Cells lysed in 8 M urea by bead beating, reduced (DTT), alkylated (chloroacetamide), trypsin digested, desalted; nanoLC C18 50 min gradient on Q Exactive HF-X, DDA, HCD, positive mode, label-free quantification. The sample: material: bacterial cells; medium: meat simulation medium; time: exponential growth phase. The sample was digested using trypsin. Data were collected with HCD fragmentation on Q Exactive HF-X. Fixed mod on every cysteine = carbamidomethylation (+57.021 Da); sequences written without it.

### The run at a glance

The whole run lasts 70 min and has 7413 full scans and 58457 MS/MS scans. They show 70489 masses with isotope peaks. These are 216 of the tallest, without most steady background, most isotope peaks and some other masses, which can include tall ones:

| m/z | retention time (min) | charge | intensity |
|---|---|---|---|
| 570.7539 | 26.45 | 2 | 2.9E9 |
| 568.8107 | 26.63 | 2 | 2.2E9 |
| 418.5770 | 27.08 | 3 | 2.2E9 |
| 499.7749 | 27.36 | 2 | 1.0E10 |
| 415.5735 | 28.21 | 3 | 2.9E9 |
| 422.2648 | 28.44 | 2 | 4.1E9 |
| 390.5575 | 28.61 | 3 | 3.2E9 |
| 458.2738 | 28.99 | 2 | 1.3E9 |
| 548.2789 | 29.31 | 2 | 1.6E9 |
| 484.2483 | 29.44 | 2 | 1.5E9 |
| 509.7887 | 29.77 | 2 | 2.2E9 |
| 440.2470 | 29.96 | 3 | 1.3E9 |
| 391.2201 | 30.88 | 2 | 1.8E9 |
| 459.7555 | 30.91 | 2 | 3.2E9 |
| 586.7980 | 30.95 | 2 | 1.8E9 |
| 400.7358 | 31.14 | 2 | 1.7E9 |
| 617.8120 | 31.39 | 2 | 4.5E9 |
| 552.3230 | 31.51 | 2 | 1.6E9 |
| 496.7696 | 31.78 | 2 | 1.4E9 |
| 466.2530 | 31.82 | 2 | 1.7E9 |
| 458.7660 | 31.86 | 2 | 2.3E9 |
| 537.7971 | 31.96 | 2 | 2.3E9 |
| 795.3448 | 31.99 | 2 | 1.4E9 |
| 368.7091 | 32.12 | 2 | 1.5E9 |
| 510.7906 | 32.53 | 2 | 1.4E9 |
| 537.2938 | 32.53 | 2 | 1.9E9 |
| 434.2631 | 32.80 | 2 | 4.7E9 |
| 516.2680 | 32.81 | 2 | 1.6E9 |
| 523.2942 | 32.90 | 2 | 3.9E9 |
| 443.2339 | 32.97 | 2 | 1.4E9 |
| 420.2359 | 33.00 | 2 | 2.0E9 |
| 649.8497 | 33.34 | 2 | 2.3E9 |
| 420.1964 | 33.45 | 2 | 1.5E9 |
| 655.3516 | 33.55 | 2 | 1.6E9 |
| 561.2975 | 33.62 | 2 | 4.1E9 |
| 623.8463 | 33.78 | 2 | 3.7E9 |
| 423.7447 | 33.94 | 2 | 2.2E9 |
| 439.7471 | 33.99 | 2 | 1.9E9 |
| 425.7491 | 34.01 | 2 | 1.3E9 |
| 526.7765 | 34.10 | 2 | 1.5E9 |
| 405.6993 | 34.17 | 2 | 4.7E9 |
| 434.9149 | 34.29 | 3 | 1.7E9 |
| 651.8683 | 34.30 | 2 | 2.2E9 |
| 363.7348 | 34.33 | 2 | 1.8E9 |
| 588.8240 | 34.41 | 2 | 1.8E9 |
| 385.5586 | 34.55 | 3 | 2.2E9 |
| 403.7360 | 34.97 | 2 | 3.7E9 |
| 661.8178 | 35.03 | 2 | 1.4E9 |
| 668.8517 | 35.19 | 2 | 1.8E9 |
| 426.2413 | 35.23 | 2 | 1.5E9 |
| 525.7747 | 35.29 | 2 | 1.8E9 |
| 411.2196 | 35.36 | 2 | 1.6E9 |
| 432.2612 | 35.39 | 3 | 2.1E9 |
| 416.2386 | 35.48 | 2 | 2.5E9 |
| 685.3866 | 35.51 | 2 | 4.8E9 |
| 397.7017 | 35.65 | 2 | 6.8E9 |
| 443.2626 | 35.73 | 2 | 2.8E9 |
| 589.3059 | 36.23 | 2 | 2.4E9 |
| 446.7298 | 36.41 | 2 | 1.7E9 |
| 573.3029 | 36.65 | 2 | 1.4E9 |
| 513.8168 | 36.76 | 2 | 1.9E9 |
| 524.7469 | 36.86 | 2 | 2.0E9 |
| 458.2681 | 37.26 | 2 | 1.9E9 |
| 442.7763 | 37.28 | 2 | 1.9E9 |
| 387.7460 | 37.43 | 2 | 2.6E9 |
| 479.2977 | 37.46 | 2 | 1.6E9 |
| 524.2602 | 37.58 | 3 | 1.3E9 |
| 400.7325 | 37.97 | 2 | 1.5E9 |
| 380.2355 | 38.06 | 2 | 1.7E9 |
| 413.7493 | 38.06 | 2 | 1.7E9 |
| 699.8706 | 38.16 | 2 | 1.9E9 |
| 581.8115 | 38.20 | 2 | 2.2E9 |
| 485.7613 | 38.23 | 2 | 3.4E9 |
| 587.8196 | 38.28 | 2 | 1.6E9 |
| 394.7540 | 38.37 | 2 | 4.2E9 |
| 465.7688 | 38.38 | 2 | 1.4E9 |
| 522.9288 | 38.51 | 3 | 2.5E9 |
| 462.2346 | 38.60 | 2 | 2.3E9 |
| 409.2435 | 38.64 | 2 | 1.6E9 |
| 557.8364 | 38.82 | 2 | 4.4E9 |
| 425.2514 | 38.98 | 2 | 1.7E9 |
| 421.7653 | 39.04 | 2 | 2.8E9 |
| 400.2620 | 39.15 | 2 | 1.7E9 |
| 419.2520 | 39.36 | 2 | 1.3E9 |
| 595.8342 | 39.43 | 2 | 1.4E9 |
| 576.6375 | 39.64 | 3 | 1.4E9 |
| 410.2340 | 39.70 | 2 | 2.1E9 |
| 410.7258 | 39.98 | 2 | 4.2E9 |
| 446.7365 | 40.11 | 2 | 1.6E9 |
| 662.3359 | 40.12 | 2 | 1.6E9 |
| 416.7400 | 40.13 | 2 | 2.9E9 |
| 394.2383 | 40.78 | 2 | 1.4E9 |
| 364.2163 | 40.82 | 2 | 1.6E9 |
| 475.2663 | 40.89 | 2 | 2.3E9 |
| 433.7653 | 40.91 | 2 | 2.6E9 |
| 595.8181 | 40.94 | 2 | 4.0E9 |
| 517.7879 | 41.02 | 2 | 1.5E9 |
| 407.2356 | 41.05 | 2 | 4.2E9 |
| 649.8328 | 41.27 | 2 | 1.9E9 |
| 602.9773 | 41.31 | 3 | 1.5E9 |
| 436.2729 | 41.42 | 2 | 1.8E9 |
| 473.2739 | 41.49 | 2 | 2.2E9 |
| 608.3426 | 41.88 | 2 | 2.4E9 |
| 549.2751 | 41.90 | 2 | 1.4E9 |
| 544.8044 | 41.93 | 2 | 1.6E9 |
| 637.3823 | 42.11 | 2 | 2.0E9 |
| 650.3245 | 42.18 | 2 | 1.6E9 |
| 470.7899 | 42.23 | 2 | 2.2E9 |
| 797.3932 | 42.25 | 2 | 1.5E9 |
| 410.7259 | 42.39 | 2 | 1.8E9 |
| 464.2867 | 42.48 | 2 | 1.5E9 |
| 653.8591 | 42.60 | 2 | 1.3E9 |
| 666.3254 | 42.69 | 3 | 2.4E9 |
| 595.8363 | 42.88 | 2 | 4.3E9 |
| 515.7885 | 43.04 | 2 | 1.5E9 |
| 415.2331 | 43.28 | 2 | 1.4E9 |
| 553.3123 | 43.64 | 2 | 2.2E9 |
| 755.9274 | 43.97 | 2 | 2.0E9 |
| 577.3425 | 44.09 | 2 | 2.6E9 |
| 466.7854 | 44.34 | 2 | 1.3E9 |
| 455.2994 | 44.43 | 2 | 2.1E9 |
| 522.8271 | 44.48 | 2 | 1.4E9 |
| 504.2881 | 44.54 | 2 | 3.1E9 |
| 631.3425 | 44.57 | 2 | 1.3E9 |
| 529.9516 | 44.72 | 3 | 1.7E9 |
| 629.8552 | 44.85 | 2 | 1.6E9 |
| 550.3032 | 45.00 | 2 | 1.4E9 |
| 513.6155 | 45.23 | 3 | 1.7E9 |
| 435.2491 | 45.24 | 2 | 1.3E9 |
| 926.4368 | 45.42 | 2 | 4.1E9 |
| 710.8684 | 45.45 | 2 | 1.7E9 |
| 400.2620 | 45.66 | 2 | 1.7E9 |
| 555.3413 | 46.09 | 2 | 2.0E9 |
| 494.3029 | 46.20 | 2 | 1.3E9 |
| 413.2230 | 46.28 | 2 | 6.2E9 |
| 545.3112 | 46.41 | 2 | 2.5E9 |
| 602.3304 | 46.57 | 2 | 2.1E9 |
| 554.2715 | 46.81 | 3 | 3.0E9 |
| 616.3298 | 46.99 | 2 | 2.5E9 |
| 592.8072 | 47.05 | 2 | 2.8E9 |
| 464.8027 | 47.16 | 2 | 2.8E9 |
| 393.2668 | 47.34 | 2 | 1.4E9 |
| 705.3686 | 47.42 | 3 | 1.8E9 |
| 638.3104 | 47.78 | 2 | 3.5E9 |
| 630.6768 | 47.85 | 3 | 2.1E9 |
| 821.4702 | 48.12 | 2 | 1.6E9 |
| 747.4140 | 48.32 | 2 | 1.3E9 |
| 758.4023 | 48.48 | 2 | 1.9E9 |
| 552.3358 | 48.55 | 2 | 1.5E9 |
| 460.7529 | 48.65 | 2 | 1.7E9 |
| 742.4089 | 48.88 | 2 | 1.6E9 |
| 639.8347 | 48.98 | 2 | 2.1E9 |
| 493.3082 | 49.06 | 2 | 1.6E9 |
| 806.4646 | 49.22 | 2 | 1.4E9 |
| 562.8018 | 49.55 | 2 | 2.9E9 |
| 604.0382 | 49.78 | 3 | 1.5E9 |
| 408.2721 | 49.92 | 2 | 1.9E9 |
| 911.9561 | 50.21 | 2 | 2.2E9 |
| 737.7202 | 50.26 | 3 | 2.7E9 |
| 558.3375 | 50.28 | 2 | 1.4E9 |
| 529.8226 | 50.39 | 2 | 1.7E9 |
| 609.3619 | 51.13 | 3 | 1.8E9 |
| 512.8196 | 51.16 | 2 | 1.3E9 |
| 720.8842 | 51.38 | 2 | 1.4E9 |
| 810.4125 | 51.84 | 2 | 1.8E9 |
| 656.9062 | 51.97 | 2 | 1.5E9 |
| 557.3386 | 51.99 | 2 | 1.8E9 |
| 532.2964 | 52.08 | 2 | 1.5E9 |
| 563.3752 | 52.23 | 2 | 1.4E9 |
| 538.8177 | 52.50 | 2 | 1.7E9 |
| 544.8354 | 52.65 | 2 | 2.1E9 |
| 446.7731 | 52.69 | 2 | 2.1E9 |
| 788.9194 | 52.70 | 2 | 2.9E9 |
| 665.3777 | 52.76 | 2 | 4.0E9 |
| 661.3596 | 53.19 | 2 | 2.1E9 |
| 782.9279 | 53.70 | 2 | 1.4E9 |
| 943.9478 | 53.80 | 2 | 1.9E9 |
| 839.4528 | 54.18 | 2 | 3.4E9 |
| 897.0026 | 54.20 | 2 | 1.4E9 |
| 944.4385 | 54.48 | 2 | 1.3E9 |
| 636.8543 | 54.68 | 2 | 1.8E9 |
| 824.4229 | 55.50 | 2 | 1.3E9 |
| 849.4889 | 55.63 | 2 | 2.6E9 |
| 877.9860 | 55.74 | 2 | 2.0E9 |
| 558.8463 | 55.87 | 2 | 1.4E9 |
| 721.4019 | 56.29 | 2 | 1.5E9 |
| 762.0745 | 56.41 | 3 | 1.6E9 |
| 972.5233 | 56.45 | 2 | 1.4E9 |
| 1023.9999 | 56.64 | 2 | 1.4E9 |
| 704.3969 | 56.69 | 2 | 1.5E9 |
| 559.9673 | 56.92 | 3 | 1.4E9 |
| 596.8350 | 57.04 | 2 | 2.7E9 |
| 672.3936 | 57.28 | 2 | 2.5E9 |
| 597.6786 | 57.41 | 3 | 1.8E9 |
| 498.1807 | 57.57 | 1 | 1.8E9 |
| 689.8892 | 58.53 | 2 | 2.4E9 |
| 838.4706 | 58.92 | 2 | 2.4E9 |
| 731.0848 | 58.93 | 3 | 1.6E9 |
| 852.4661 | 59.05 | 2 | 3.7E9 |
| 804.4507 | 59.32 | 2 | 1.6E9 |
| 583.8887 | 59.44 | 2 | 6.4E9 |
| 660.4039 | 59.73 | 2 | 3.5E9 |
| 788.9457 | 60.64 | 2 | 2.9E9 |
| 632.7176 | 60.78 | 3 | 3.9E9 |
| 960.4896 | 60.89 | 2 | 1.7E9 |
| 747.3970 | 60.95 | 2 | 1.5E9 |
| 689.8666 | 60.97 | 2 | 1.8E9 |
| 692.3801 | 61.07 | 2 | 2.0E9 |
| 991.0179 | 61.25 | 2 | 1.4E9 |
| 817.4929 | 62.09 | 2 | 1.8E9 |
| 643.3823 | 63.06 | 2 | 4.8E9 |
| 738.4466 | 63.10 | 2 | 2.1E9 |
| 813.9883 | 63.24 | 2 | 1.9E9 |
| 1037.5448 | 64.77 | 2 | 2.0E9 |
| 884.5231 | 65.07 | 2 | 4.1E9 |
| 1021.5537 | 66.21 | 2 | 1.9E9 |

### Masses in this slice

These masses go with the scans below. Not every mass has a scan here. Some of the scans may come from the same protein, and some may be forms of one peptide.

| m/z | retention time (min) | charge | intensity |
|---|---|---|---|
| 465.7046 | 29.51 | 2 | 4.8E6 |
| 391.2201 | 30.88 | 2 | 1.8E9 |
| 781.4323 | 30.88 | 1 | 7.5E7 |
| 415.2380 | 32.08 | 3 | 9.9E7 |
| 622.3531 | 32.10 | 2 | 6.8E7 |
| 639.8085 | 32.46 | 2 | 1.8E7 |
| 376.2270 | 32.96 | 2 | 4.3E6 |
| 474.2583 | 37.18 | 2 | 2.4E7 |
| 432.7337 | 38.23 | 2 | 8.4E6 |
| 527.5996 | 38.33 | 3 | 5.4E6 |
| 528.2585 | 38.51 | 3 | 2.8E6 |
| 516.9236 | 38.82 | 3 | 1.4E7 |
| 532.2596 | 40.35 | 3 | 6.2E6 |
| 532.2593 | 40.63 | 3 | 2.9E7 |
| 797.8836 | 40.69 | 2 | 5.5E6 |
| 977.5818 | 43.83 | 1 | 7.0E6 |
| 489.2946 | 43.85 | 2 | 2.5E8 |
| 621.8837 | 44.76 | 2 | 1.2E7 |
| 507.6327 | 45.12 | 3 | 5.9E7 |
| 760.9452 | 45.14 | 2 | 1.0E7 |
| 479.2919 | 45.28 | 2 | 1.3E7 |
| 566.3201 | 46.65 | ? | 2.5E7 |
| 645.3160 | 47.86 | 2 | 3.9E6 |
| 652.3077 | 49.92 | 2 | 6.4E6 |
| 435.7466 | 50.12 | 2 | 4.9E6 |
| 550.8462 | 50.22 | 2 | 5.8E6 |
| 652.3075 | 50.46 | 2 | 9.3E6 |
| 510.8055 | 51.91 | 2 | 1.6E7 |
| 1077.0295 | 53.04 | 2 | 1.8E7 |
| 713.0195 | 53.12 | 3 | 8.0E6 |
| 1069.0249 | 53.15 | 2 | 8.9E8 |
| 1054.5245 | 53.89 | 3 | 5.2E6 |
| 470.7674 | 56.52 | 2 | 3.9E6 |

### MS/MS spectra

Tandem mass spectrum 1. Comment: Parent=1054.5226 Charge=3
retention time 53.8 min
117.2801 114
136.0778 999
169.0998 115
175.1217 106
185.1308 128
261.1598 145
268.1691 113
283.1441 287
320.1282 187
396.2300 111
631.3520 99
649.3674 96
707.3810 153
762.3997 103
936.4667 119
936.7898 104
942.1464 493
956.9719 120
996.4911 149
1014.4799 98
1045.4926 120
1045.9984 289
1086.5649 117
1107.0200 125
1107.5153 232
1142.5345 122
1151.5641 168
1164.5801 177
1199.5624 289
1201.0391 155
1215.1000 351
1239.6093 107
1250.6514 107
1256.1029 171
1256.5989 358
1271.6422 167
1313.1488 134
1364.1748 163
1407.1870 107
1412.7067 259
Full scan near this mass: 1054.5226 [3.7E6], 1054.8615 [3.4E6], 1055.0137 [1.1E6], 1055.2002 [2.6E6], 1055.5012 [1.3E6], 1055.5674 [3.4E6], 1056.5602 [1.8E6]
Leading candidate: LAYSTLINAADYTNSVSHSPYESPQQFR picked at isotope +2
Confidence in the match: 0.80
Not ruled out: LAYSTLIN[Deamidated]AADYTNSVSHSPYESPQQFR picked at isotope +1, probability 0.05
Peak labels (top candidate): 175.1217 y_1, 762.3997 y_6, 1151.5641 y_9, 1107.0200 y_19^2, 1142.5345 y_20^2, 1256.1029 y_22^2, 185.1308 b_2, 649.3674 b_6, 631.3520 b_6-H2O, 996.4911 b_19-NH3^2, 136.0778 Imm-Y, 1107.5153 y_19^2 iso1, 1256.5989 y_22^2 iso1

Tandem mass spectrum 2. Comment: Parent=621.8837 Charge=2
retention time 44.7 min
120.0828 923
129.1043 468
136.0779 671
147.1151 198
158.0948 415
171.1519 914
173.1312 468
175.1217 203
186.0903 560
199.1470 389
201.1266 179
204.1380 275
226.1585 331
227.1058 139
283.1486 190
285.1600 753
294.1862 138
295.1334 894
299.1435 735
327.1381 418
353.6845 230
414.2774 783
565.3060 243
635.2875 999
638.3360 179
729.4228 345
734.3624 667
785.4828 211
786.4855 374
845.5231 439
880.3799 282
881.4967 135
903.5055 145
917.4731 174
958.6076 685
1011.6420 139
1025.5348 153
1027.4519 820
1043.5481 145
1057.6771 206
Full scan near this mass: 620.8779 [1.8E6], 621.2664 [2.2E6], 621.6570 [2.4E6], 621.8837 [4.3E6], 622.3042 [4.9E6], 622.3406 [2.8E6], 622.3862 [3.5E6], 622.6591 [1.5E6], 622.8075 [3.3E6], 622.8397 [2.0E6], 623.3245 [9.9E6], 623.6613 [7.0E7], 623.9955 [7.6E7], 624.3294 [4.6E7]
Leading candidate: NAVLTLELGGKK
Confidence in the match: 0.90
Peak labels: 147.1151 y_1, 845.5231 y_8, 958.6076 y_9, 1057.6771 y_10, 186.0903 b_2, 285.1600 b_3, 129.1043 y_1-H2O, 158.0948 a_2

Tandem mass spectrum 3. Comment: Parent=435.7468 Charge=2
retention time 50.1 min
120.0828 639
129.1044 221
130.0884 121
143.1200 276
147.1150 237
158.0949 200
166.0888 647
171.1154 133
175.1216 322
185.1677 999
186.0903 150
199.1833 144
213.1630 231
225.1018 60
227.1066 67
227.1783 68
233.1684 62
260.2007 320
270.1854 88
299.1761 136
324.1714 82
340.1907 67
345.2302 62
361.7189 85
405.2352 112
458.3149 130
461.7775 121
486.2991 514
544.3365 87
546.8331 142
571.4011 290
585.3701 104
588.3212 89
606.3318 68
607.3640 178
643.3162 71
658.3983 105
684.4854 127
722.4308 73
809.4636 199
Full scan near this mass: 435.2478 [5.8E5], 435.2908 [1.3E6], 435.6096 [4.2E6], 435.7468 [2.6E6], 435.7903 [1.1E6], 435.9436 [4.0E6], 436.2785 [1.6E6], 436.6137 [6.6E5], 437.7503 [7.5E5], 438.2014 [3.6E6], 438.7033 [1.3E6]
Leading candidate: KYNLSVF
Confidence in the match: 0.90
Peak labels: 166.0888 y_1, 606.3318 b_5, 588.3212 b_5-H2O, 120.0828 Imm-F

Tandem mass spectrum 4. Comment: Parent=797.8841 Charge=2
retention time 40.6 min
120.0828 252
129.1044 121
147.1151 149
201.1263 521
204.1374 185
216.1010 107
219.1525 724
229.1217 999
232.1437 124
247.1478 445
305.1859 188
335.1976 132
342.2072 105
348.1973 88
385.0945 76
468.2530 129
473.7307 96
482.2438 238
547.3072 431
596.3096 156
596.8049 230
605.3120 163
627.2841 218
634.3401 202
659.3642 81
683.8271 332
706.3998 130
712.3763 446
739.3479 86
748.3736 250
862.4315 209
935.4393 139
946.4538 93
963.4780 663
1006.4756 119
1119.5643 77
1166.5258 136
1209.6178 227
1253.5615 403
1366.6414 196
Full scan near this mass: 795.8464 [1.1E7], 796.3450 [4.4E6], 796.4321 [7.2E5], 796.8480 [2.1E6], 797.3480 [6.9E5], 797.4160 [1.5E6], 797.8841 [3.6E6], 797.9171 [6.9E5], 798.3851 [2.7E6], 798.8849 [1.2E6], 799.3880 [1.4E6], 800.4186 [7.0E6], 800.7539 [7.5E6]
Leading candidate: VEISSDS[Formyl]HPFYTGK
Confidence in the match: 0.75
Not ruled out: VEISS[Formyl]DSHPFYTGK, probability 0.10; something else, probability 0.15
Peak labels (top candidate): 147.1151 y_1, 204.1374 y_2, 305.1859 y_3, 468.2530 y_4, 712.3763 y_6, 1166.5258 y_10, 1253.5615 y_11, 627.2841 y_11^2, 1366.6414 y_12, 683.8271 y_12^2, 229.1217 b_2, 342.2072 b_3, 129.1044 y_1-H2O, 946.4538 y_8-H2O, 473.7307 y_8-H2O^2, 739.3479 y_13-H2O^2, 201.1263 a_2, 120.0828 Imm-F

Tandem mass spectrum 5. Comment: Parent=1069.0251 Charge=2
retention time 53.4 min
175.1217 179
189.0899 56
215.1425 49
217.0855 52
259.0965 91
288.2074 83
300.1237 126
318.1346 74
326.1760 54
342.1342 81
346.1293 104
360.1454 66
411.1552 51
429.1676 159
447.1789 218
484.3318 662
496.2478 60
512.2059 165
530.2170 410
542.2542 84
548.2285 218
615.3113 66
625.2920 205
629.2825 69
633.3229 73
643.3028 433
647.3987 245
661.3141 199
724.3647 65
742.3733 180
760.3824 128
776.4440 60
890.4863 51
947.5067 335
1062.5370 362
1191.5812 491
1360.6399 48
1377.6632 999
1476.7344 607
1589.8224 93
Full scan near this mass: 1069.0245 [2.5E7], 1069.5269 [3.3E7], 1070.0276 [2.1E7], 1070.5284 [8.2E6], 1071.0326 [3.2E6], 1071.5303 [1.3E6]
Leading candidate: TSEETIVWEDGNEYPVIR
Confidence in the match: 0.99
Peak labels: 175.1217 y_1, 288.2074 y_2, 484.3318 y_4, 647.3987 y_5, 776.4440 y_6, 890.4863 y_7, 947.5067 y_8, 1062.5370 y_9, 1191.5812 y_10, 1377.6632 y_11, 1476.7344 y_12, 1589.8224 y_13, 189.0899 b_2, 318.1346 b_3, 447.1789 b_4, 548.2285 b_5, 661.3141 b_6, 760.3824 b_7, 1360.6399 y_11-NH3, 300.1237 b_3-H2O, 429.1676 b_4-H2O, 530.2170 b_5-H2O, 643.3028 b_6-H2O, 742.3733 b_7-H2O, 633.3229 a_6, 215.1425 TI internal, 217.0855 SE internal, 259.0965 EE internal, 342.1342 EET-H2O internal, 346.1293 SEE internal, 360.1454 EET internal

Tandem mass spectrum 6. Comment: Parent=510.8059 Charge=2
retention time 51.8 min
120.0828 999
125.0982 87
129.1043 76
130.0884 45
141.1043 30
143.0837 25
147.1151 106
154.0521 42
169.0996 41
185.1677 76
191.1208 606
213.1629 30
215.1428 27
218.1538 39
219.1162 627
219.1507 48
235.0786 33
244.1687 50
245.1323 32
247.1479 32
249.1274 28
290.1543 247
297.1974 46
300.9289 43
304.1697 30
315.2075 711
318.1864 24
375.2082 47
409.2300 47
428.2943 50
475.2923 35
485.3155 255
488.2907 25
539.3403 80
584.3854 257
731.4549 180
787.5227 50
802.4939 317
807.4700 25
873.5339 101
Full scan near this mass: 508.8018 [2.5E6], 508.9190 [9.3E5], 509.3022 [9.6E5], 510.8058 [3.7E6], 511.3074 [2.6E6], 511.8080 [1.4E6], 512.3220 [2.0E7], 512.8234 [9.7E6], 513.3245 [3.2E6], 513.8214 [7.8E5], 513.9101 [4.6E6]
Leading candidate: FAAFVGLPAK
Confidence in the match: 0.99
Peak labels: 147.1151 y_1, 218.1538 y_2, 315.2075 y_3, 428.2943 y_4, 485.3155 y_5, 584.3854 y_6, 731.4549 y_7, 802.4939 y_8, 873.5339 y_9, 219.1162 b_2, 290.1543 b_3, 129.1043 y_1-H2O, 130.0884 y_1-NH3, 297.1974 y_3-H2O, 191.1208 a_2, 141.1043 PA-CO internal, 143.0837 AA internal, 169.0996 PA internal, 219.1507 FV-CO internal, 247.1479 FV internal, 304.1697 FVG internal, 318.1864 AFV internal, 375.2082 AFVG internal, 120.0828 Imm-F

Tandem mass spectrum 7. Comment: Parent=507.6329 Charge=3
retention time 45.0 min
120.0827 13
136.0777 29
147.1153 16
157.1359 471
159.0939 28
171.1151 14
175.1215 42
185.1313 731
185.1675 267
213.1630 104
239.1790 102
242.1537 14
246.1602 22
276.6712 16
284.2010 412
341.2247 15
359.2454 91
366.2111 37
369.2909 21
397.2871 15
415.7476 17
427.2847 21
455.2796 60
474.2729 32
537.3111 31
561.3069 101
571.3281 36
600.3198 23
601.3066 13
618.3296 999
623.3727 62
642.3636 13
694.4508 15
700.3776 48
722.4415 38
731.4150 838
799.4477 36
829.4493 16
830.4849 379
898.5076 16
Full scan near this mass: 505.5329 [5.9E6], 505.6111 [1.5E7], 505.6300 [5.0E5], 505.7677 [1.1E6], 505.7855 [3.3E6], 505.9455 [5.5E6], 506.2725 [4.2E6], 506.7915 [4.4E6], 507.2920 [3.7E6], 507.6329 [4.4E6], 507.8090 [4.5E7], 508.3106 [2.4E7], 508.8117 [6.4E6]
Leading candidate: RAGAVPAVVYGYGIK
Confidence in the match: 0.90
Peak labels: 147.1153 y_1, 537.3111 y_5, 700.3776 y_6, 799.4477 y_7, 455.2796 b_5, 276.6712 b_6^2, 623.3727 b_7, 722.4415 b_8, 427.2847 a_5, 694.4508 a_8, 136.0777 Imm-Y

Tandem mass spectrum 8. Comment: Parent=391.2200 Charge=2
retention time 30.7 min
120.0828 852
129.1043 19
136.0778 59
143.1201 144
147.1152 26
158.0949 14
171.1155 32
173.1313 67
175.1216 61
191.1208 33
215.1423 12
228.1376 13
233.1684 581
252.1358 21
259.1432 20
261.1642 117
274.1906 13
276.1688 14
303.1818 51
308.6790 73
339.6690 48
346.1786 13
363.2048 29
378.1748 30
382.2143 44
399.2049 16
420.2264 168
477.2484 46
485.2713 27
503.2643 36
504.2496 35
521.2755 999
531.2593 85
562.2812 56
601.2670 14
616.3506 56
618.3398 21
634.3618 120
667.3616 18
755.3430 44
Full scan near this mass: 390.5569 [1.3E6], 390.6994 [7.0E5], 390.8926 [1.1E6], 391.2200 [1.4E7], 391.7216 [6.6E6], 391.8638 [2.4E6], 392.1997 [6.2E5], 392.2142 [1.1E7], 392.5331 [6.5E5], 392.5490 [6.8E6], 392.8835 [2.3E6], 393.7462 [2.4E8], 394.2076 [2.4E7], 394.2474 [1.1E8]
Leading candidate: FLTGSTR
Confidence in the match: 0.99
Peak labels: 175.1216 y_1, 276.1688 y_2, 363.2048 y_3, 420.2264 y_4, 521.2755 y_5, 634.3618 y_6, 261.1642 b_2, 158.0949 y_1-NH3, 259.1432 y_2-NH3, 346.1786 y_3-NH3, 503.2643 y_5-H2O, 504.2496 y_5-NH3, 252.1358 y_5-H2O^2, 616.3506 y_6-H2O, 308.6790 y_6-H2O^2, 233.1684 a_2, 382.2143 parent-H2O^2, 215.1423 LT internal, 120.0828 Imm-F

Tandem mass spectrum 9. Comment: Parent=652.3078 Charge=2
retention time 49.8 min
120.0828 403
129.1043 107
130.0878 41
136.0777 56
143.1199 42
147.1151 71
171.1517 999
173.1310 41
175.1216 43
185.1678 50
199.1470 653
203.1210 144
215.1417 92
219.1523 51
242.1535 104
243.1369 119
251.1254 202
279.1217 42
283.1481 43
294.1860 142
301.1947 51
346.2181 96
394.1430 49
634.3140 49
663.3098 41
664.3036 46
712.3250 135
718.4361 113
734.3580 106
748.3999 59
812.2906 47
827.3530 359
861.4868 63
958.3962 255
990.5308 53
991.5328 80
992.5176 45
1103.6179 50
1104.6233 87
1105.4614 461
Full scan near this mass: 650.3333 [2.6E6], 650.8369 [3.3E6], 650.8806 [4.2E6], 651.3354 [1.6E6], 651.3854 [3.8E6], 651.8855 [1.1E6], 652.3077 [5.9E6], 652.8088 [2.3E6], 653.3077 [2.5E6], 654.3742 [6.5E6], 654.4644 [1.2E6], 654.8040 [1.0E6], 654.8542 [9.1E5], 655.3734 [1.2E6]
Leading candidate: VVFMDS[Formyl]STDFK
Confidence in the match: 0.35
Not ruled out: VVFMDSS[Formyl]TDFK, probability 0.35; VVFMDSST[Formyl]DFK, probability 0.15
Peak labels (top candidate): 147.1151 y_1, 294.1860 y_2, 712.3250 y_6, 827.3530 y_7, 958.3962 y_8, 1105.4614 y_9, 199.1470 b_2, 346.2181 b_3, 129.1043 y_1-H2O, 130.0878 y_1-NH3, 171.1517 a_2, 251.1254 FM-CO internal, 279.1217 FM internal, 120.0828 Imm-F

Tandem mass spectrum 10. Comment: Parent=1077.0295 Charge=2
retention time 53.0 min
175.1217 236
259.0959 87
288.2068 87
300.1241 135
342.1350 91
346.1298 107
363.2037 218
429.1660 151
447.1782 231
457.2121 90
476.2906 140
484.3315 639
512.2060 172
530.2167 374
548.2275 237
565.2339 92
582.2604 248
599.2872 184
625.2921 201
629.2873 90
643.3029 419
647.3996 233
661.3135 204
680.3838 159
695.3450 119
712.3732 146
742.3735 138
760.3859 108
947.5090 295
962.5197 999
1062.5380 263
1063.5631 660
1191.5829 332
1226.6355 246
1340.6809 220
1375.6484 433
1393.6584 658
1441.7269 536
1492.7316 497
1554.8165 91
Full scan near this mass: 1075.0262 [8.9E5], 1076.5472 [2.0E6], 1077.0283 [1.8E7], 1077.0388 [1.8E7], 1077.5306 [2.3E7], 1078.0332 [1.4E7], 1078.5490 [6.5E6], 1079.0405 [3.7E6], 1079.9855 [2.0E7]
Against scan 5, the neutral mass is about 16.01 Da heavier. Shared peaks include scan 5's b_7, y_1, y_2, y_4, y_5, y_8, y_9 and y_10. Shifted by that mass: scan 5's y_11 to 1393.6584, y_12 to 1492.7316.
Leading candidate: TSEETIVW[Oxidation]EDGNEYPVIR
Confidence in the match: 0.90
Peak labels: 175.1217 y_1, 288.2068 y_2, 484.3315 y_4, 647.3996 y_5, 947.5090 y_8, 1062.5380 y_9, 1191.5829 y_10, 1393.6584 y_11, 1492.7316 y_12, 447.1782 b_4, 548.2275 b_5, 661.3135 b_6, 760.3859 b_7, 1375.6484 y_11-H2O, 300.1241 b_3-H2O, 429.1660 b_4-H2O, 530.2167 b_5-H2O, 643.3029 b_6-H2O, 742.3735 b_7-H2O, 259.0959 EE internal, 346.1298 SEE internal

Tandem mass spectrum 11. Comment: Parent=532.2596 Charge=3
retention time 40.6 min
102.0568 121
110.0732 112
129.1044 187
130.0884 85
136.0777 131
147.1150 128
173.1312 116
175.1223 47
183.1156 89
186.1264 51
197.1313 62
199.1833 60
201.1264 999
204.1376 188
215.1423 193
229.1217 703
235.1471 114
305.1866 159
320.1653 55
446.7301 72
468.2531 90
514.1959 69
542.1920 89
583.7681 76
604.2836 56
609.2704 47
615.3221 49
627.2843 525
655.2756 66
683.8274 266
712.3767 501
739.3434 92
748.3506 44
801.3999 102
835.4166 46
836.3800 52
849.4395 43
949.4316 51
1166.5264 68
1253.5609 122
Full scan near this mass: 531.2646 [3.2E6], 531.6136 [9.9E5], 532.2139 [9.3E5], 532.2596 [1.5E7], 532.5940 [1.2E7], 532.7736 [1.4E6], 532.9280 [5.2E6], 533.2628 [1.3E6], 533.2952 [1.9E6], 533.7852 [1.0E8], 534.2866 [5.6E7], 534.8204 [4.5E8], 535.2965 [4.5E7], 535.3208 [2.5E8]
Leading candidate: VEISSDS[Formyl]HPFYTGK
Confidence in the match: 0.45
Not ruled out: VEISS[Formyl]DSHPFYTGK, probability 0.45
Peak labels (top candidate): 147.1150 y_1, 204.1376 y_2, 305.1866 y_3, 468.2531 y_4, 615.3221 y_5, 712.3767 y_6, 849.4395 y_7, 1166.5264 y_10, 583.7681 y_10^2, 1253.5609 y_11, 627.2843 y_11^2, 683.8274 y_12^2, 748.3506 y_13^2, 229.1217 b_2, 129.1044 y_1-H2O, 130.0884 y_1-NH3, 186.1264 y_2-H2O, 739.3434 y_13-H2O^2, 201.1264 a_2, 102.0568 Imm-E, 110.0732 Imm-H, 136.0777 Imm-Y

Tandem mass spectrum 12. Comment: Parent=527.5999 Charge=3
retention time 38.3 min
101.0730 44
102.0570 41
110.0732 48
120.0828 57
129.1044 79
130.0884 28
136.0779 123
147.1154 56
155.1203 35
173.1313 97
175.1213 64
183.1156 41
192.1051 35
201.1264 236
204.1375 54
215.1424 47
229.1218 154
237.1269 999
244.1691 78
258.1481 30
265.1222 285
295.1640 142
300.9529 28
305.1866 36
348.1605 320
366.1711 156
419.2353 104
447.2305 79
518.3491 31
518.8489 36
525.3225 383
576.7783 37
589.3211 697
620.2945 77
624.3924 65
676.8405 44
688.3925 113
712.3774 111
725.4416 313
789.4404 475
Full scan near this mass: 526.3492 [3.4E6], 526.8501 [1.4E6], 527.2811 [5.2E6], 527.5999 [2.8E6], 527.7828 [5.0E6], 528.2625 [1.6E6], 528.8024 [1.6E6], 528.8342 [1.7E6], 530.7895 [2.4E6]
Leading candidate: not identified

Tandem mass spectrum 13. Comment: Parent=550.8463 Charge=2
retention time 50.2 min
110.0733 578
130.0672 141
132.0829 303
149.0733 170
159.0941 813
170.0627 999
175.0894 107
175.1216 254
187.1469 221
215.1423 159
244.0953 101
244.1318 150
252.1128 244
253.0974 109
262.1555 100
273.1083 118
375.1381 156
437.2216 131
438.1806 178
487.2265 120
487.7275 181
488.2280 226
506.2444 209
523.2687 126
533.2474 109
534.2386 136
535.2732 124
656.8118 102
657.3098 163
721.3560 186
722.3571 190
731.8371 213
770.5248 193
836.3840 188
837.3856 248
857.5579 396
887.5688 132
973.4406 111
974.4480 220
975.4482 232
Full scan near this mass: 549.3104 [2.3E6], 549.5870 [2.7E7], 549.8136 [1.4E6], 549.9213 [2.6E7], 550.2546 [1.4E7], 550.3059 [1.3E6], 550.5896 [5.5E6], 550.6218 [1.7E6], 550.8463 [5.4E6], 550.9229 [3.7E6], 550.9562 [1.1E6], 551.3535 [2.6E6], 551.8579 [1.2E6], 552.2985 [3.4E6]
Leading candidate: SGVSGAIIAVVK
Confidence in the match: 0.60
Not ruled out: something else, probability 0.40
Peak labels: 770.5248 y_8, 857.5579 y_9, 244.1318 b_3

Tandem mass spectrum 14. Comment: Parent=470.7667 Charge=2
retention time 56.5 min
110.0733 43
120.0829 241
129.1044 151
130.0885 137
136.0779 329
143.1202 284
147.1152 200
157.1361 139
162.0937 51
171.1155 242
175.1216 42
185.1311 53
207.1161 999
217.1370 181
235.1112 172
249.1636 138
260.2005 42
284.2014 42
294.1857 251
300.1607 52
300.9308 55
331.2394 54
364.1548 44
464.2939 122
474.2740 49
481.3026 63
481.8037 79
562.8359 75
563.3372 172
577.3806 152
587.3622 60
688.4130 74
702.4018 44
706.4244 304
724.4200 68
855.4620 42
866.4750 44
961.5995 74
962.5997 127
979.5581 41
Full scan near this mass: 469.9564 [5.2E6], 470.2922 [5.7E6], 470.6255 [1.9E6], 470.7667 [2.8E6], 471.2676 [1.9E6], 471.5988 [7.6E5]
Leading candidate: SFELGIFK
Confidence in the match: 0.99
Peak labels: 147.1152 y_1, 294.1857 y_2, 464.2939 y_4, 577.3806 y_5, 706.4244 y_6, 235.1112 b_2, 364.1548 b_3, 129.1044 y_1-H2O, 130.0885 y_1-NH3, 688.4130 y_6-H2O, 207.1161 a_2, 143.1202 LG-CO internal, 171.1155 LG internal, 284.2014 LGI internal, 300.1607 ELG internal, 120.0829 Imm-F

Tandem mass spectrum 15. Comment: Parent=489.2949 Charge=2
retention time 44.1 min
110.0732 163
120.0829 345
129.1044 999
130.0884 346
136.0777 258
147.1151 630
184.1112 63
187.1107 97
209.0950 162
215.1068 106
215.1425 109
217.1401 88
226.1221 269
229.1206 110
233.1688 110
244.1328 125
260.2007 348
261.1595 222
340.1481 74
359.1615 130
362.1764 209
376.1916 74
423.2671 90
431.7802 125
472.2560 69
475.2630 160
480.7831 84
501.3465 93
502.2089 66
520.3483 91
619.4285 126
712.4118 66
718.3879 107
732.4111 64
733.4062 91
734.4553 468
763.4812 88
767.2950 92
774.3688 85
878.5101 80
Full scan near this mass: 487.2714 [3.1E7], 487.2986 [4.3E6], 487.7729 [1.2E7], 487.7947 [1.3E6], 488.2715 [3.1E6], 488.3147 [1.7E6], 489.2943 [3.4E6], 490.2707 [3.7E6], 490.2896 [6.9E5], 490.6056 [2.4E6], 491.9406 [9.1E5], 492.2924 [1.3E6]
Leading candidate: DKDVFLIK
Confidence in the match: 0.99
Peak labels: 147.1151 y_1, 260.2007 y_2, 619.4285 y_5, 734.4553 y_6, 431.7802 y_7^2, 244.1328 b_2, 359.1615 b_3, 718.3879 b_6, 129.1044 y_1-H2O, 130.0884 y_1-NH3, 423.2671 y_7-NH3^2, 226.1221 b_2-H2O, 480.7831 parent-NH3^2, 187.1107 DV-CO internal, 215.1068 DV internal, 362.1764 DVF internal, 475.2630 DVFL internal, 120.0829 Imm-F

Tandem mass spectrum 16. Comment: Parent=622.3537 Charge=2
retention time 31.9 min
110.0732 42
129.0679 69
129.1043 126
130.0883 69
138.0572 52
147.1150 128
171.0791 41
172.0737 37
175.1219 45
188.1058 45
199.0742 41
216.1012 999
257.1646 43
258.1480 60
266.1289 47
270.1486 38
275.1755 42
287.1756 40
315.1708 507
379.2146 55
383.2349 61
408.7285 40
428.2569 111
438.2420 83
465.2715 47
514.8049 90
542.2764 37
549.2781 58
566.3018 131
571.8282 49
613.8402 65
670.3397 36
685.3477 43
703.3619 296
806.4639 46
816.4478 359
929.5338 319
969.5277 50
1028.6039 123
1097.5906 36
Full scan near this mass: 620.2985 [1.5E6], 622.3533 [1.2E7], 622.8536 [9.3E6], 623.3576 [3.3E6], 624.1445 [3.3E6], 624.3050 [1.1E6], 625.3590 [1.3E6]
Leading candidate: TNVILHQYQK
Confidence in the match: 0.99
Peak labels: 147.1150 y_1, 275.1755 y_2, 438.2420 y_3, 566.3018 y_4, 703.3619 y_5, 816.4478 y_6, 408.7285 y_6^2, 929.5338 y_7, 465.2715 y_7^2, 1028.6039 y_8, 514.8049 y_8^2, 571.8282 y_9^2, 216.1012 b_2, 315.1708 b_3, 428.2569 b_4, 806.4639 b_7, 969.5277 b_8, 1097.5906 b_9, 129.1043 y_1-H2O, 130.0883 y_1-NH3, 257.1646 y_2-H2O, 258.1480 y_2-NH3, 549.2781 y_4-NH3, 199.0742 b_2-NH3, 188.1058 a_2, 287.1756 a_3, 613.8402 parent-NH3^2, 266.1289 HQ internal, 379.2146 LHQ internal, 542.2764 LHQY internal, 110.0732 Imm-H

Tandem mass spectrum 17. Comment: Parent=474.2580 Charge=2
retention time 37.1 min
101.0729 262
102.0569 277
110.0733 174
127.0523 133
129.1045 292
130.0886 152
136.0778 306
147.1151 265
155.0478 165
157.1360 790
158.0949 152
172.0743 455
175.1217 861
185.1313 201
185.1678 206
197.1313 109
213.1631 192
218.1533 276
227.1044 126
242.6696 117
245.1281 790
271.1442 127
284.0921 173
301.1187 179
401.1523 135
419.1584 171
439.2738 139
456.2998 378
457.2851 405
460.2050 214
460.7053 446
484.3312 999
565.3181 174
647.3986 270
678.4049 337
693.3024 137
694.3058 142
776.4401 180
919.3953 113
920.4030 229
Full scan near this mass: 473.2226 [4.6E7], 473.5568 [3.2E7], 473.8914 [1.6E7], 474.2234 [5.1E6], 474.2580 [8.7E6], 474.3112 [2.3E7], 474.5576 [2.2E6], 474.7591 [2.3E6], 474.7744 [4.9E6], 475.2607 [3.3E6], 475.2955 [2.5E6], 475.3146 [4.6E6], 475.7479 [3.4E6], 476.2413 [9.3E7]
Compared with scan 5, the neutral mass is about 1189.53 Da lighter. The peaks in common include scan 5's y_1, y_4, y_5 and y_6.
Leading candidate: GNEYPVIR
Confidence in the match: 0.98
Peak labels: 175.1217 y_1, 484.3312 y_4, 242.6696 y_4^2, 647.3986 y_5, 776.4401 y_6, 172.0743 b_2, 301.1187 b_3, 158.0949 y_1-NH3, 155.0478 b_2-NH3, 284.0921 b_3-NH3, 102.0569 Imm-E, 136.0778 Imm-Y

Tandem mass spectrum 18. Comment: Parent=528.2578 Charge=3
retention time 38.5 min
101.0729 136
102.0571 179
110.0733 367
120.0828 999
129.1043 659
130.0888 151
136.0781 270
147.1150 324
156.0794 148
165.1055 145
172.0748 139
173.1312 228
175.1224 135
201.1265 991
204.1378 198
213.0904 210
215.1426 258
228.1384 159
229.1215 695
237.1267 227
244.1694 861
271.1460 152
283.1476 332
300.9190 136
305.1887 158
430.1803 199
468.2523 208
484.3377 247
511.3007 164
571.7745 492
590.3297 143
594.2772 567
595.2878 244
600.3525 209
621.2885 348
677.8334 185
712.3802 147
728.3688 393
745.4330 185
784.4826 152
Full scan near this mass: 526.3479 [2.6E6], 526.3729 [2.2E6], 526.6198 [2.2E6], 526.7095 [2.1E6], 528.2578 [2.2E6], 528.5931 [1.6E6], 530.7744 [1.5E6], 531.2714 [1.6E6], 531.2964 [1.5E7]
Leading candidate: VEISSDSH[Oxidation]PFYTGK
Confidence in the match: 0.20
Not ruled out: VEISSDSHP[Oxidation]FYTGK, probability 0.20; something else, probability 0.60
Peak labels (top candidate): 147.1150 y_1, 204.1378 y_2, 305.1887 y_3, 468.2523 y_4, 712.3802 y_6, 621.2885 y_11^2, 677.8334 y_12^2, 229.1215 b_2, 129.1043 y_1-H2O, 130.0888 y_1-NH3, 201.1265 a_2, 102.0571 Imm-E, 110.0733 Imm-H, 120.0828 Imm-F, 136.0781 Imm-Y

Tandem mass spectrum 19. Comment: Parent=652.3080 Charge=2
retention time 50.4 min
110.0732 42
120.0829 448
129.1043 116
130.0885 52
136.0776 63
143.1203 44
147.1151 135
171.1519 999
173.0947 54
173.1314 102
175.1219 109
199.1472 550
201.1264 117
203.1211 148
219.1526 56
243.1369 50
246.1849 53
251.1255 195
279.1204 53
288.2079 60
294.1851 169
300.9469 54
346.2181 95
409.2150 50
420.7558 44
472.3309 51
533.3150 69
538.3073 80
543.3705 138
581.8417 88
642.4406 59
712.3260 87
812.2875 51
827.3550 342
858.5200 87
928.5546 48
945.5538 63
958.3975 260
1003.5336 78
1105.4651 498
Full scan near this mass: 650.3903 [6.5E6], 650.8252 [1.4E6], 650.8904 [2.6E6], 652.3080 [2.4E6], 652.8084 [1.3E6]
Leading candidate: VVFMDS[Formyl]STDFK
Confidence in the match: 0.35
Not ruled out: VVFMDSS[Formyl]TDFK, probability 0.35; VVFMDSST[Formyl]DFK, probability 0.15
Peak labels (top candidate): 147.1151 y_1, 294.1851 y_2, 409.2150 y_3, 712.3260 y_6, 827.3550 y_7, 958.3975 y_8, 1105.4651 y_9, 199.1472 b_2, 346.2181 b_3, 129.1043 y_1-H2O, 130.0885 y_1-NH3, 171.1519 a_2, 251.1255 FM-CO internal, 279.1204 FM internal, 120.0829 Imm-F

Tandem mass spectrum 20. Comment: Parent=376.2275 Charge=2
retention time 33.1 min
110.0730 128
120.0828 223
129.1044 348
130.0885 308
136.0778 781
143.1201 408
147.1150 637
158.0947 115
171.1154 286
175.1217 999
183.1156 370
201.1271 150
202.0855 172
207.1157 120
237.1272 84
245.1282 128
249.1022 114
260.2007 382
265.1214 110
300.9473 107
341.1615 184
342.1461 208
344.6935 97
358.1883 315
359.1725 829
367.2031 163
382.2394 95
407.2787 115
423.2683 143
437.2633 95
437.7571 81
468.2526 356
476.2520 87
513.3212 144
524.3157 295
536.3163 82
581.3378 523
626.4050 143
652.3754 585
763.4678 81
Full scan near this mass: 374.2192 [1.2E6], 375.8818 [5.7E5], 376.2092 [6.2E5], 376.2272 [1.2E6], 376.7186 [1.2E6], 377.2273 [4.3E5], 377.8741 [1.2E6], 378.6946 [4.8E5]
Leading candidate: VAITGYK
Confidence in the match: 0.99
Peak labels: 147.1150 y_1, 367.2031 y_3, 468.2526 y_4, 581.3378 y_5, 652.3754 y_6, 171.1154 b_2, 129.1044 y_1-H2O, 130.0885 y_1-NH3, 143.1201 a_2, 136.0778 Imm-Y

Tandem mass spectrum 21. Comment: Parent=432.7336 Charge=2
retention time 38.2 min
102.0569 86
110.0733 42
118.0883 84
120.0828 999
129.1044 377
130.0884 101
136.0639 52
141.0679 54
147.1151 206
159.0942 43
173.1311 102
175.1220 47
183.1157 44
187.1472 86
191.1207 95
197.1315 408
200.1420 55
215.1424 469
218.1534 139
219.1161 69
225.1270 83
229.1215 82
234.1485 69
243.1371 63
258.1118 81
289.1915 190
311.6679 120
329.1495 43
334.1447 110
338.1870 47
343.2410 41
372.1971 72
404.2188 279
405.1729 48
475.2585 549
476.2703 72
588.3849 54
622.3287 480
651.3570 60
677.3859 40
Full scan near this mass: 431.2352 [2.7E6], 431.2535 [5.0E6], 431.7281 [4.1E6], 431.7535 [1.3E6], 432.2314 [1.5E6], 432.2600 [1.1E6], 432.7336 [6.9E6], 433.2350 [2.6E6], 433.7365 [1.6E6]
Leading candidate: ELFADAAK
Confidence in the match: 0.99
Peak labels: 147.1151 y_1, 218.1534 y_2, 289.1915 y_3, 404.2188 y_4, 475.2585 y_5, 622.3287 y_6, 311.6679 y_6^2, 243.1371 b_2, 129.1044 y_1-H2O, 130.0884 y_1-NH3, 200.1420 y_2-H2O, 225.1270 b_2-H2O, 372.1971 b_3-H2O, 102.0569 a_1, 215.1424 a_2, 191.1207 FA-CO internal, 219.1161 FA internal, 258.1118 ADA internal, 329.1495 ADAA internal, 334.1447 FAD internal, 120.0828 Imm-F

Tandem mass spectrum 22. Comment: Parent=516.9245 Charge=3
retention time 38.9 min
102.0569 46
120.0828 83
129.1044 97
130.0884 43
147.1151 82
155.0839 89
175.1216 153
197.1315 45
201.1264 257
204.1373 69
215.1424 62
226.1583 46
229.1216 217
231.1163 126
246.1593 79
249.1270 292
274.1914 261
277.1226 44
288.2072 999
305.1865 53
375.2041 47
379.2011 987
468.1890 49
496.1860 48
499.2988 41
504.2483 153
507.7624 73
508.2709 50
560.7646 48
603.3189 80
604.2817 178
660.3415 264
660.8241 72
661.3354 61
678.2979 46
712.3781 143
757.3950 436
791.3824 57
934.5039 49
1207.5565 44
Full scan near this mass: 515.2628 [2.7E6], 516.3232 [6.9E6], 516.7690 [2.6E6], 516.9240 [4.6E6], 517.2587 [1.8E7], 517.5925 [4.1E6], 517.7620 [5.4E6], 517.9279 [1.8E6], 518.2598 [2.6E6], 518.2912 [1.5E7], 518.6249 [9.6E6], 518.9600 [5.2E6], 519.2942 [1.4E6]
Leading candidate: VEISSD[Dehydrated]SHPFYTGK
Confidence in the match: 0.35
Not ruled out: VEISS[Dehydrated]DSHPFYTGK, probability 0.25; VEISSDS[Dehydrated]HPFYTGK, probability 0.25; something else, probability 0.15
Peak labels (top candidate): 147.1151 y_1, 204.1373 y_2, 305.1865 y_3, 712.3781 y_6, 560.7646 y_10^2, 1207.5565 y_11, 604.2817 y_11^2, 660.8241 y_12^2, 229.1216 b_2, 129.1044 y_1-H2O, 130.0884 y_1-NH3, 201.1264 a_2, 102.0569 Imm-E, 120.0828 Imm-F

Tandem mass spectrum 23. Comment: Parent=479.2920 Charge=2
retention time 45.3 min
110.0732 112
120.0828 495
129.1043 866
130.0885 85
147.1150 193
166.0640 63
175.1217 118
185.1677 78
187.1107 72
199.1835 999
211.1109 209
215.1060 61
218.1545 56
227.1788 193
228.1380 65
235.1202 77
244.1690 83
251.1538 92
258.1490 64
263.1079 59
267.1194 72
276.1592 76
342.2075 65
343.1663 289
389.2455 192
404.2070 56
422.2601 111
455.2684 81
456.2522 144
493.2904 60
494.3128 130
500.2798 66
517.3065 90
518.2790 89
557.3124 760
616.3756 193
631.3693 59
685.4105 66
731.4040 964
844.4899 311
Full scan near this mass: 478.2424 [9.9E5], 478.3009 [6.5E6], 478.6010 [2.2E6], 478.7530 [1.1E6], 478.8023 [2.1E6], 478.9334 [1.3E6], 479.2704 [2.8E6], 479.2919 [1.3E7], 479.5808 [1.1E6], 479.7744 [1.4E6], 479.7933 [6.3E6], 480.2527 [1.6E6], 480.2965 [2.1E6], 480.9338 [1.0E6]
Leading candidate: LLDVQLEK
Confidence in the match: 0.99
Peak labels: 147.1150 y_1, 276.1592 y_2, 389.2455 y_3, 517.3065 y_4, 616.3756 y_5, 731.4040 y_6, 844.4899 y_7, 227.1788 b_2, 342.2075 b_3, 129.1043 y_1-H2O, 130.0885 y_1-NH3, 258.1490 y_2-H2O, 500.2798 y_4-NH3, 199.1835 a_2, 187.1107 DV-CO internal, 215.1060 DV internal, 228.1380 VQ internal, 343.1663 DVQ internal, 456.2522 LDVQ internal

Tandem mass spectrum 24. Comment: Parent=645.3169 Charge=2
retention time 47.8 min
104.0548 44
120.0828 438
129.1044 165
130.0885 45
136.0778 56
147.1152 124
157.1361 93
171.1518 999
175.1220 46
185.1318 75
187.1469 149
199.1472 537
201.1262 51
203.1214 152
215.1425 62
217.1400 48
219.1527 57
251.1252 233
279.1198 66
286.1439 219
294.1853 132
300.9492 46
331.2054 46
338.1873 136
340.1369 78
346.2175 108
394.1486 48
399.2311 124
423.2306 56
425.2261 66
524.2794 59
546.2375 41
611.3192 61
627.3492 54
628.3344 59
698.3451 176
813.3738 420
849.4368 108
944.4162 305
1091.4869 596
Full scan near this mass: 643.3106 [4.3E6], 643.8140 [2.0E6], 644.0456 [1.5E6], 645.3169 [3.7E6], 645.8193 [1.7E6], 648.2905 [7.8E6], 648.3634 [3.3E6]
Leading candidate: not identified

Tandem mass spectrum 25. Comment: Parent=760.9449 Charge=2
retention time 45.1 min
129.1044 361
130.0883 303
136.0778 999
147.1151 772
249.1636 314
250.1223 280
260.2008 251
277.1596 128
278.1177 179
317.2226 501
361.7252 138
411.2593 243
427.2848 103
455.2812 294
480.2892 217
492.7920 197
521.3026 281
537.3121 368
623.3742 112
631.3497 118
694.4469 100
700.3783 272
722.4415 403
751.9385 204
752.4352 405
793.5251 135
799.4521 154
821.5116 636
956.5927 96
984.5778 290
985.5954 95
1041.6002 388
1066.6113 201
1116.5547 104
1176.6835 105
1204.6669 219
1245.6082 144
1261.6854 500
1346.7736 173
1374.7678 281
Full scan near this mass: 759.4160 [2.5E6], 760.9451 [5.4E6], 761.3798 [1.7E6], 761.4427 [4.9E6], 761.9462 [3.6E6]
Same neutral mass as scan 7, at another charge and at about the same time. The peaks in common include that scan's b_5, b_7, b_8, y_1, y_5, y_6 and y_7.
Leading candidate: RAGAVPAVVYGYGIK
Confidence in the match: 0.99
Peak labels: 147.1151 y_1, 260.2008 y_2, 317.2226 y_3, 480.2892 y_4, 537.3121 y_5, 700.3783 y_6, 799.4521 y_7, 1066.6113 y_10, 455.2812 b_5, 623.3742 b_7, 722.4415 b_8, 361.7252 b_8^2, 821.5116 b_9, 411.2593 b_9^2, 984.5778 b_10, 492.7920 b_10^2, 1041.6002 b_11, 521.3026 b_11^2, 1204.6669 b_12, 1261.6854 b_13, 631.3497 b_13^2, 1374.7678 b_14, 129.1044 y_1-H2O, 130.0883 y_1-NH3, 427.2848 a_5, 694.4469 a_8, 1346.7736 a_14, 751.9385 parent-H2O^2, 752.4352 parent-NH3^2, 278.1177 GYG internal, 136.0778 Imm-Y

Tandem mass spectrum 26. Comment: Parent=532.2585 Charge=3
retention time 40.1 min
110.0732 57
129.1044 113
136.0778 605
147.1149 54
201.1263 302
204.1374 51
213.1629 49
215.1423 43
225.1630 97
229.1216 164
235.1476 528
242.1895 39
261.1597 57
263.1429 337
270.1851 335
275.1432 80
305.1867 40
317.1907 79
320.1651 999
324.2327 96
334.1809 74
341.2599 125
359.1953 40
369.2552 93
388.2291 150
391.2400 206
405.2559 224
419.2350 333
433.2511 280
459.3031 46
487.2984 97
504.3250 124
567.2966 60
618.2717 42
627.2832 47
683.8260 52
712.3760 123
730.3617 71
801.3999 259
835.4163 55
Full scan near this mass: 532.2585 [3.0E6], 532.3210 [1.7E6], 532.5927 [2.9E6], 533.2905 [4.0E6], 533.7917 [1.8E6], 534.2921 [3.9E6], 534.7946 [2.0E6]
Leading candidate: VEIS[Formyl]SDSHPFYTGK
Confidence in the match: 0.15
Not ruled out: VEISSDS[Formyl]HPFYTGK, probability 0.15; VEISS[Formyl]DSHPFYTGK, probability 0.10; something else, probability 0.60
Peak labels (top candidate): 147.1149 y_1, 204.1374 y_2, 305.1867 y_3, 712.3760 y_6, 627.2832 y_11^2, 683.8260 y_12^2, 229.1216 b_2, 129.1044 y_1-H2O, 201.1263 a_2, 110.0732 Imm-H, 136.0778 Imm-Y

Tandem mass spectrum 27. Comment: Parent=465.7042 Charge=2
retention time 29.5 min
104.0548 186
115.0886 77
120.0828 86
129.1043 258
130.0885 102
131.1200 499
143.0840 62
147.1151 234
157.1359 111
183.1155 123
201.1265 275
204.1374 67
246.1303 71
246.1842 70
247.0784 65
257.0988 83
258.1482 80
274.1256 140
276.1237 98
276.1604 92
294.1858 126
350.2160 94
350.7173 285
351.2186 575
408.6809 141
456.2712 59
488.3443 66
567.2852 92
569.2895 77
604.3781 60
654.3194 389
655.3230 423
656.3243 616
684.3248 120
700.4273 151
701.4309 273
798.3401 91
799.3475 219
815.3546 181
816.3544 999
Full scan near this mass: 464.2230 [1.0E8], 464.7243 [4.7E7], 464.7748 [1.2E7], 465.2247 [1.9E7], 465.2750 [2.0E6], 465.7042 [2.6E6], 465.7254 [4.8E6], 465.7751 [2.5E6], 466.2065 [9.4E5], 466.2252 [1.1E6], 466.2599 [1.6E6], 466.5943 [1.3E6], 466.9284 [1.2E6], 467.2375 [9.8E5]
Leading candidate: MDSSTDFK
Confidence in the match: 0.75
Not ruled out: something else, probability 0.25
Peak labels: 147.1151 y_1, 294.1858 y_2, 684.3248 y_6, 247.0784 b_2, 129.1043 y_1-H2O, 130.0885 y_1-NH3, 104.0548 Imm-M, 120.0828 Imm-F

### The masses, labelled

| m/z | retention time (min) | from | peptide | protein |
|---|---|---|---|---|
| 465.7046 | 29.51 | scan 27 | MDSSTDFK (uncertain) | rpmE2, if the peptide is right |
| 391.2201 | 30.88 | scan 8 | FLTGSTR | rpmE2 |
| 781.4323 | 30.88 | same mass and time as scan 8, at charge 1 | FLTGSTR | rpmE2 |
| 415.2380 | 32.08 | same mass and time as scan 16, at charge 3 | TNVILHQYQK | ctc |
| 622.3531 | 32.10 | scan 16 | TNVILHQYQK | ctc |
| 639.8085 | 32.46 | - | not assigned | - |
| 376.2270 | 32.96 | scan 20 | VAITGYK | UPF0398 protein CNY62_10740 (A0A291KIC0) |
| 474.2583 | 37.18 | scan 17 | GNEYPVIR | rpmE2 |
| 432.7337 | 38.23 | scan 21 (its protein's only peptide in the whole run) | ELFADAAK | MFS transporter (A0A1D2KWD8) (rests on one peptide) |
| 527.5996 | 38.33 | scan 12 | not assigned | - |
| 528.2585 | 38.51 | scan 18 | VEISSDSH[Oxidation]PFYTGK (only a guess) | rpmE2, if the peptide is right |
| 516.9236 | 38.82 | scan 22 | VEISSD[Dehydrated]SHPFYTGK (site uncertain) | rpmE2 |
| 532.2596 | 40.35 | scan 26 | VEIS[Formyl]SDSHPFYTGK (only a guess) | rpmE2, if the peptide is right |
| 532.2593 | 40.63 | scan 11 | VEISSDS[Formyl]HPFYTGK (site uncertain) | rpmE2 |
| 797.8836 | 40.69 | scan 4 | VEISSDS[Formyl]HPFYTGK (site uncertain) | rpmE2 |
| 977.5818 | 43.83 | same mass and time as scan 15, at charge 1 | DKDVFLIK | UPF0398 protein CNY62_10740 (A0A291KIC0) |
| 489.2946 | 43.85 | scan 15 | DKDVFLIK | UPF0398 protein CNY62_10740 (A0A291KIC0) |
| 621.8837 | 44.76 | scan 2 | NAVLTLELGGKK | ctc |
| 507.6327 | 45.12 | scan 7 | RAGAVPAVVYGYGIK | ctc |
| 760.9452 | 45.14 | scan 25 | RAGAVPAVVYGYGIK | ctc |
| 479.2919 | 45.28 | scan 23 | LLDVQLEK | rpoC |
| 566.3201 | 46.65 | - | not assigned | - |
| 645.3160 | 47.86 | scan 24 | not assigned | - |
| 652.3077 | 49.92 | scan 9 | VVFMDS[Formyl]STDFK (site uncertain) | rpmE2 |
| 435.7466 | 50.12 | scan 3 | KYNLSVF | glsA |
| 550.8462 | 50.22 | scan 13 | SGVSGAIIAVVK (uncertain) | glsA, if the peptide is right |
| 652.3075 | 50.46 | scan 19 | VVFMDS[Formyl]STDFK (site uncertain) | rpmE2 |
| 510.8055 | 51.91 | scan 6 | FAAFVGLPAK | glsA |
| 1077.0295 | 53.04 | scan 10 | TSEETIVW[Oxidation]EDGNEYPVIR | rpmE2 |
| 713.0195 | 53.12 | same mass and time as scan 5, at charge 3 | TSEETIVWEDGNEYPVIR | rpmE2 |
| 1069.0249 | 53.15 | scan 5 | TSEETIVWEDGNEYPVIR | rpmE2 |
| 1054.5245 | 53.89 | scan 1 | LAYSTLINAADYTNSVSHSPYESPQQFR picked at isotope +2 (uncertain) | UPF0398 protein CNY62_10740 (A0A291KIC0) |
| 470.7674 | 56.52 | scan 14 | SFELGIFK | UPF0398 protein CNY62_10740 (A0A291KIC0) |

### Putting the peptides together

- Scans 1, 14, 15 and 20: 4 peptides of UPF0398 protein CNY62_10740 (CNY62_10740, A0A291KIC0). These scans cover residues 5-19 and 94-129 of its 183 residues.
- Scans 2, 7, 16 and 25: 3 peptides of Large ribosomal subunit protein bL25 (ctc, A0A1D2L6R4). These scans cover residues 23-37 and 58-79 of its 205 residues.
- Scans 3 and 6: 2 peptides of Glutaminase (glsA, A0A1D2KID4). These scans cover residues 241-250 and 301-307 of its 307 residues. Scan 13 may belong here too.
- Scans 4, 5, 8, 9, 10, 11, 17, 19 and 22: 5 peptides of Large ribosomal subunit protein bL31B (rpmE2, A0A1D2LJ72). These scans cover residues 12-61 of its 81 residues. Scans 18, 26 and 27 may belong here too.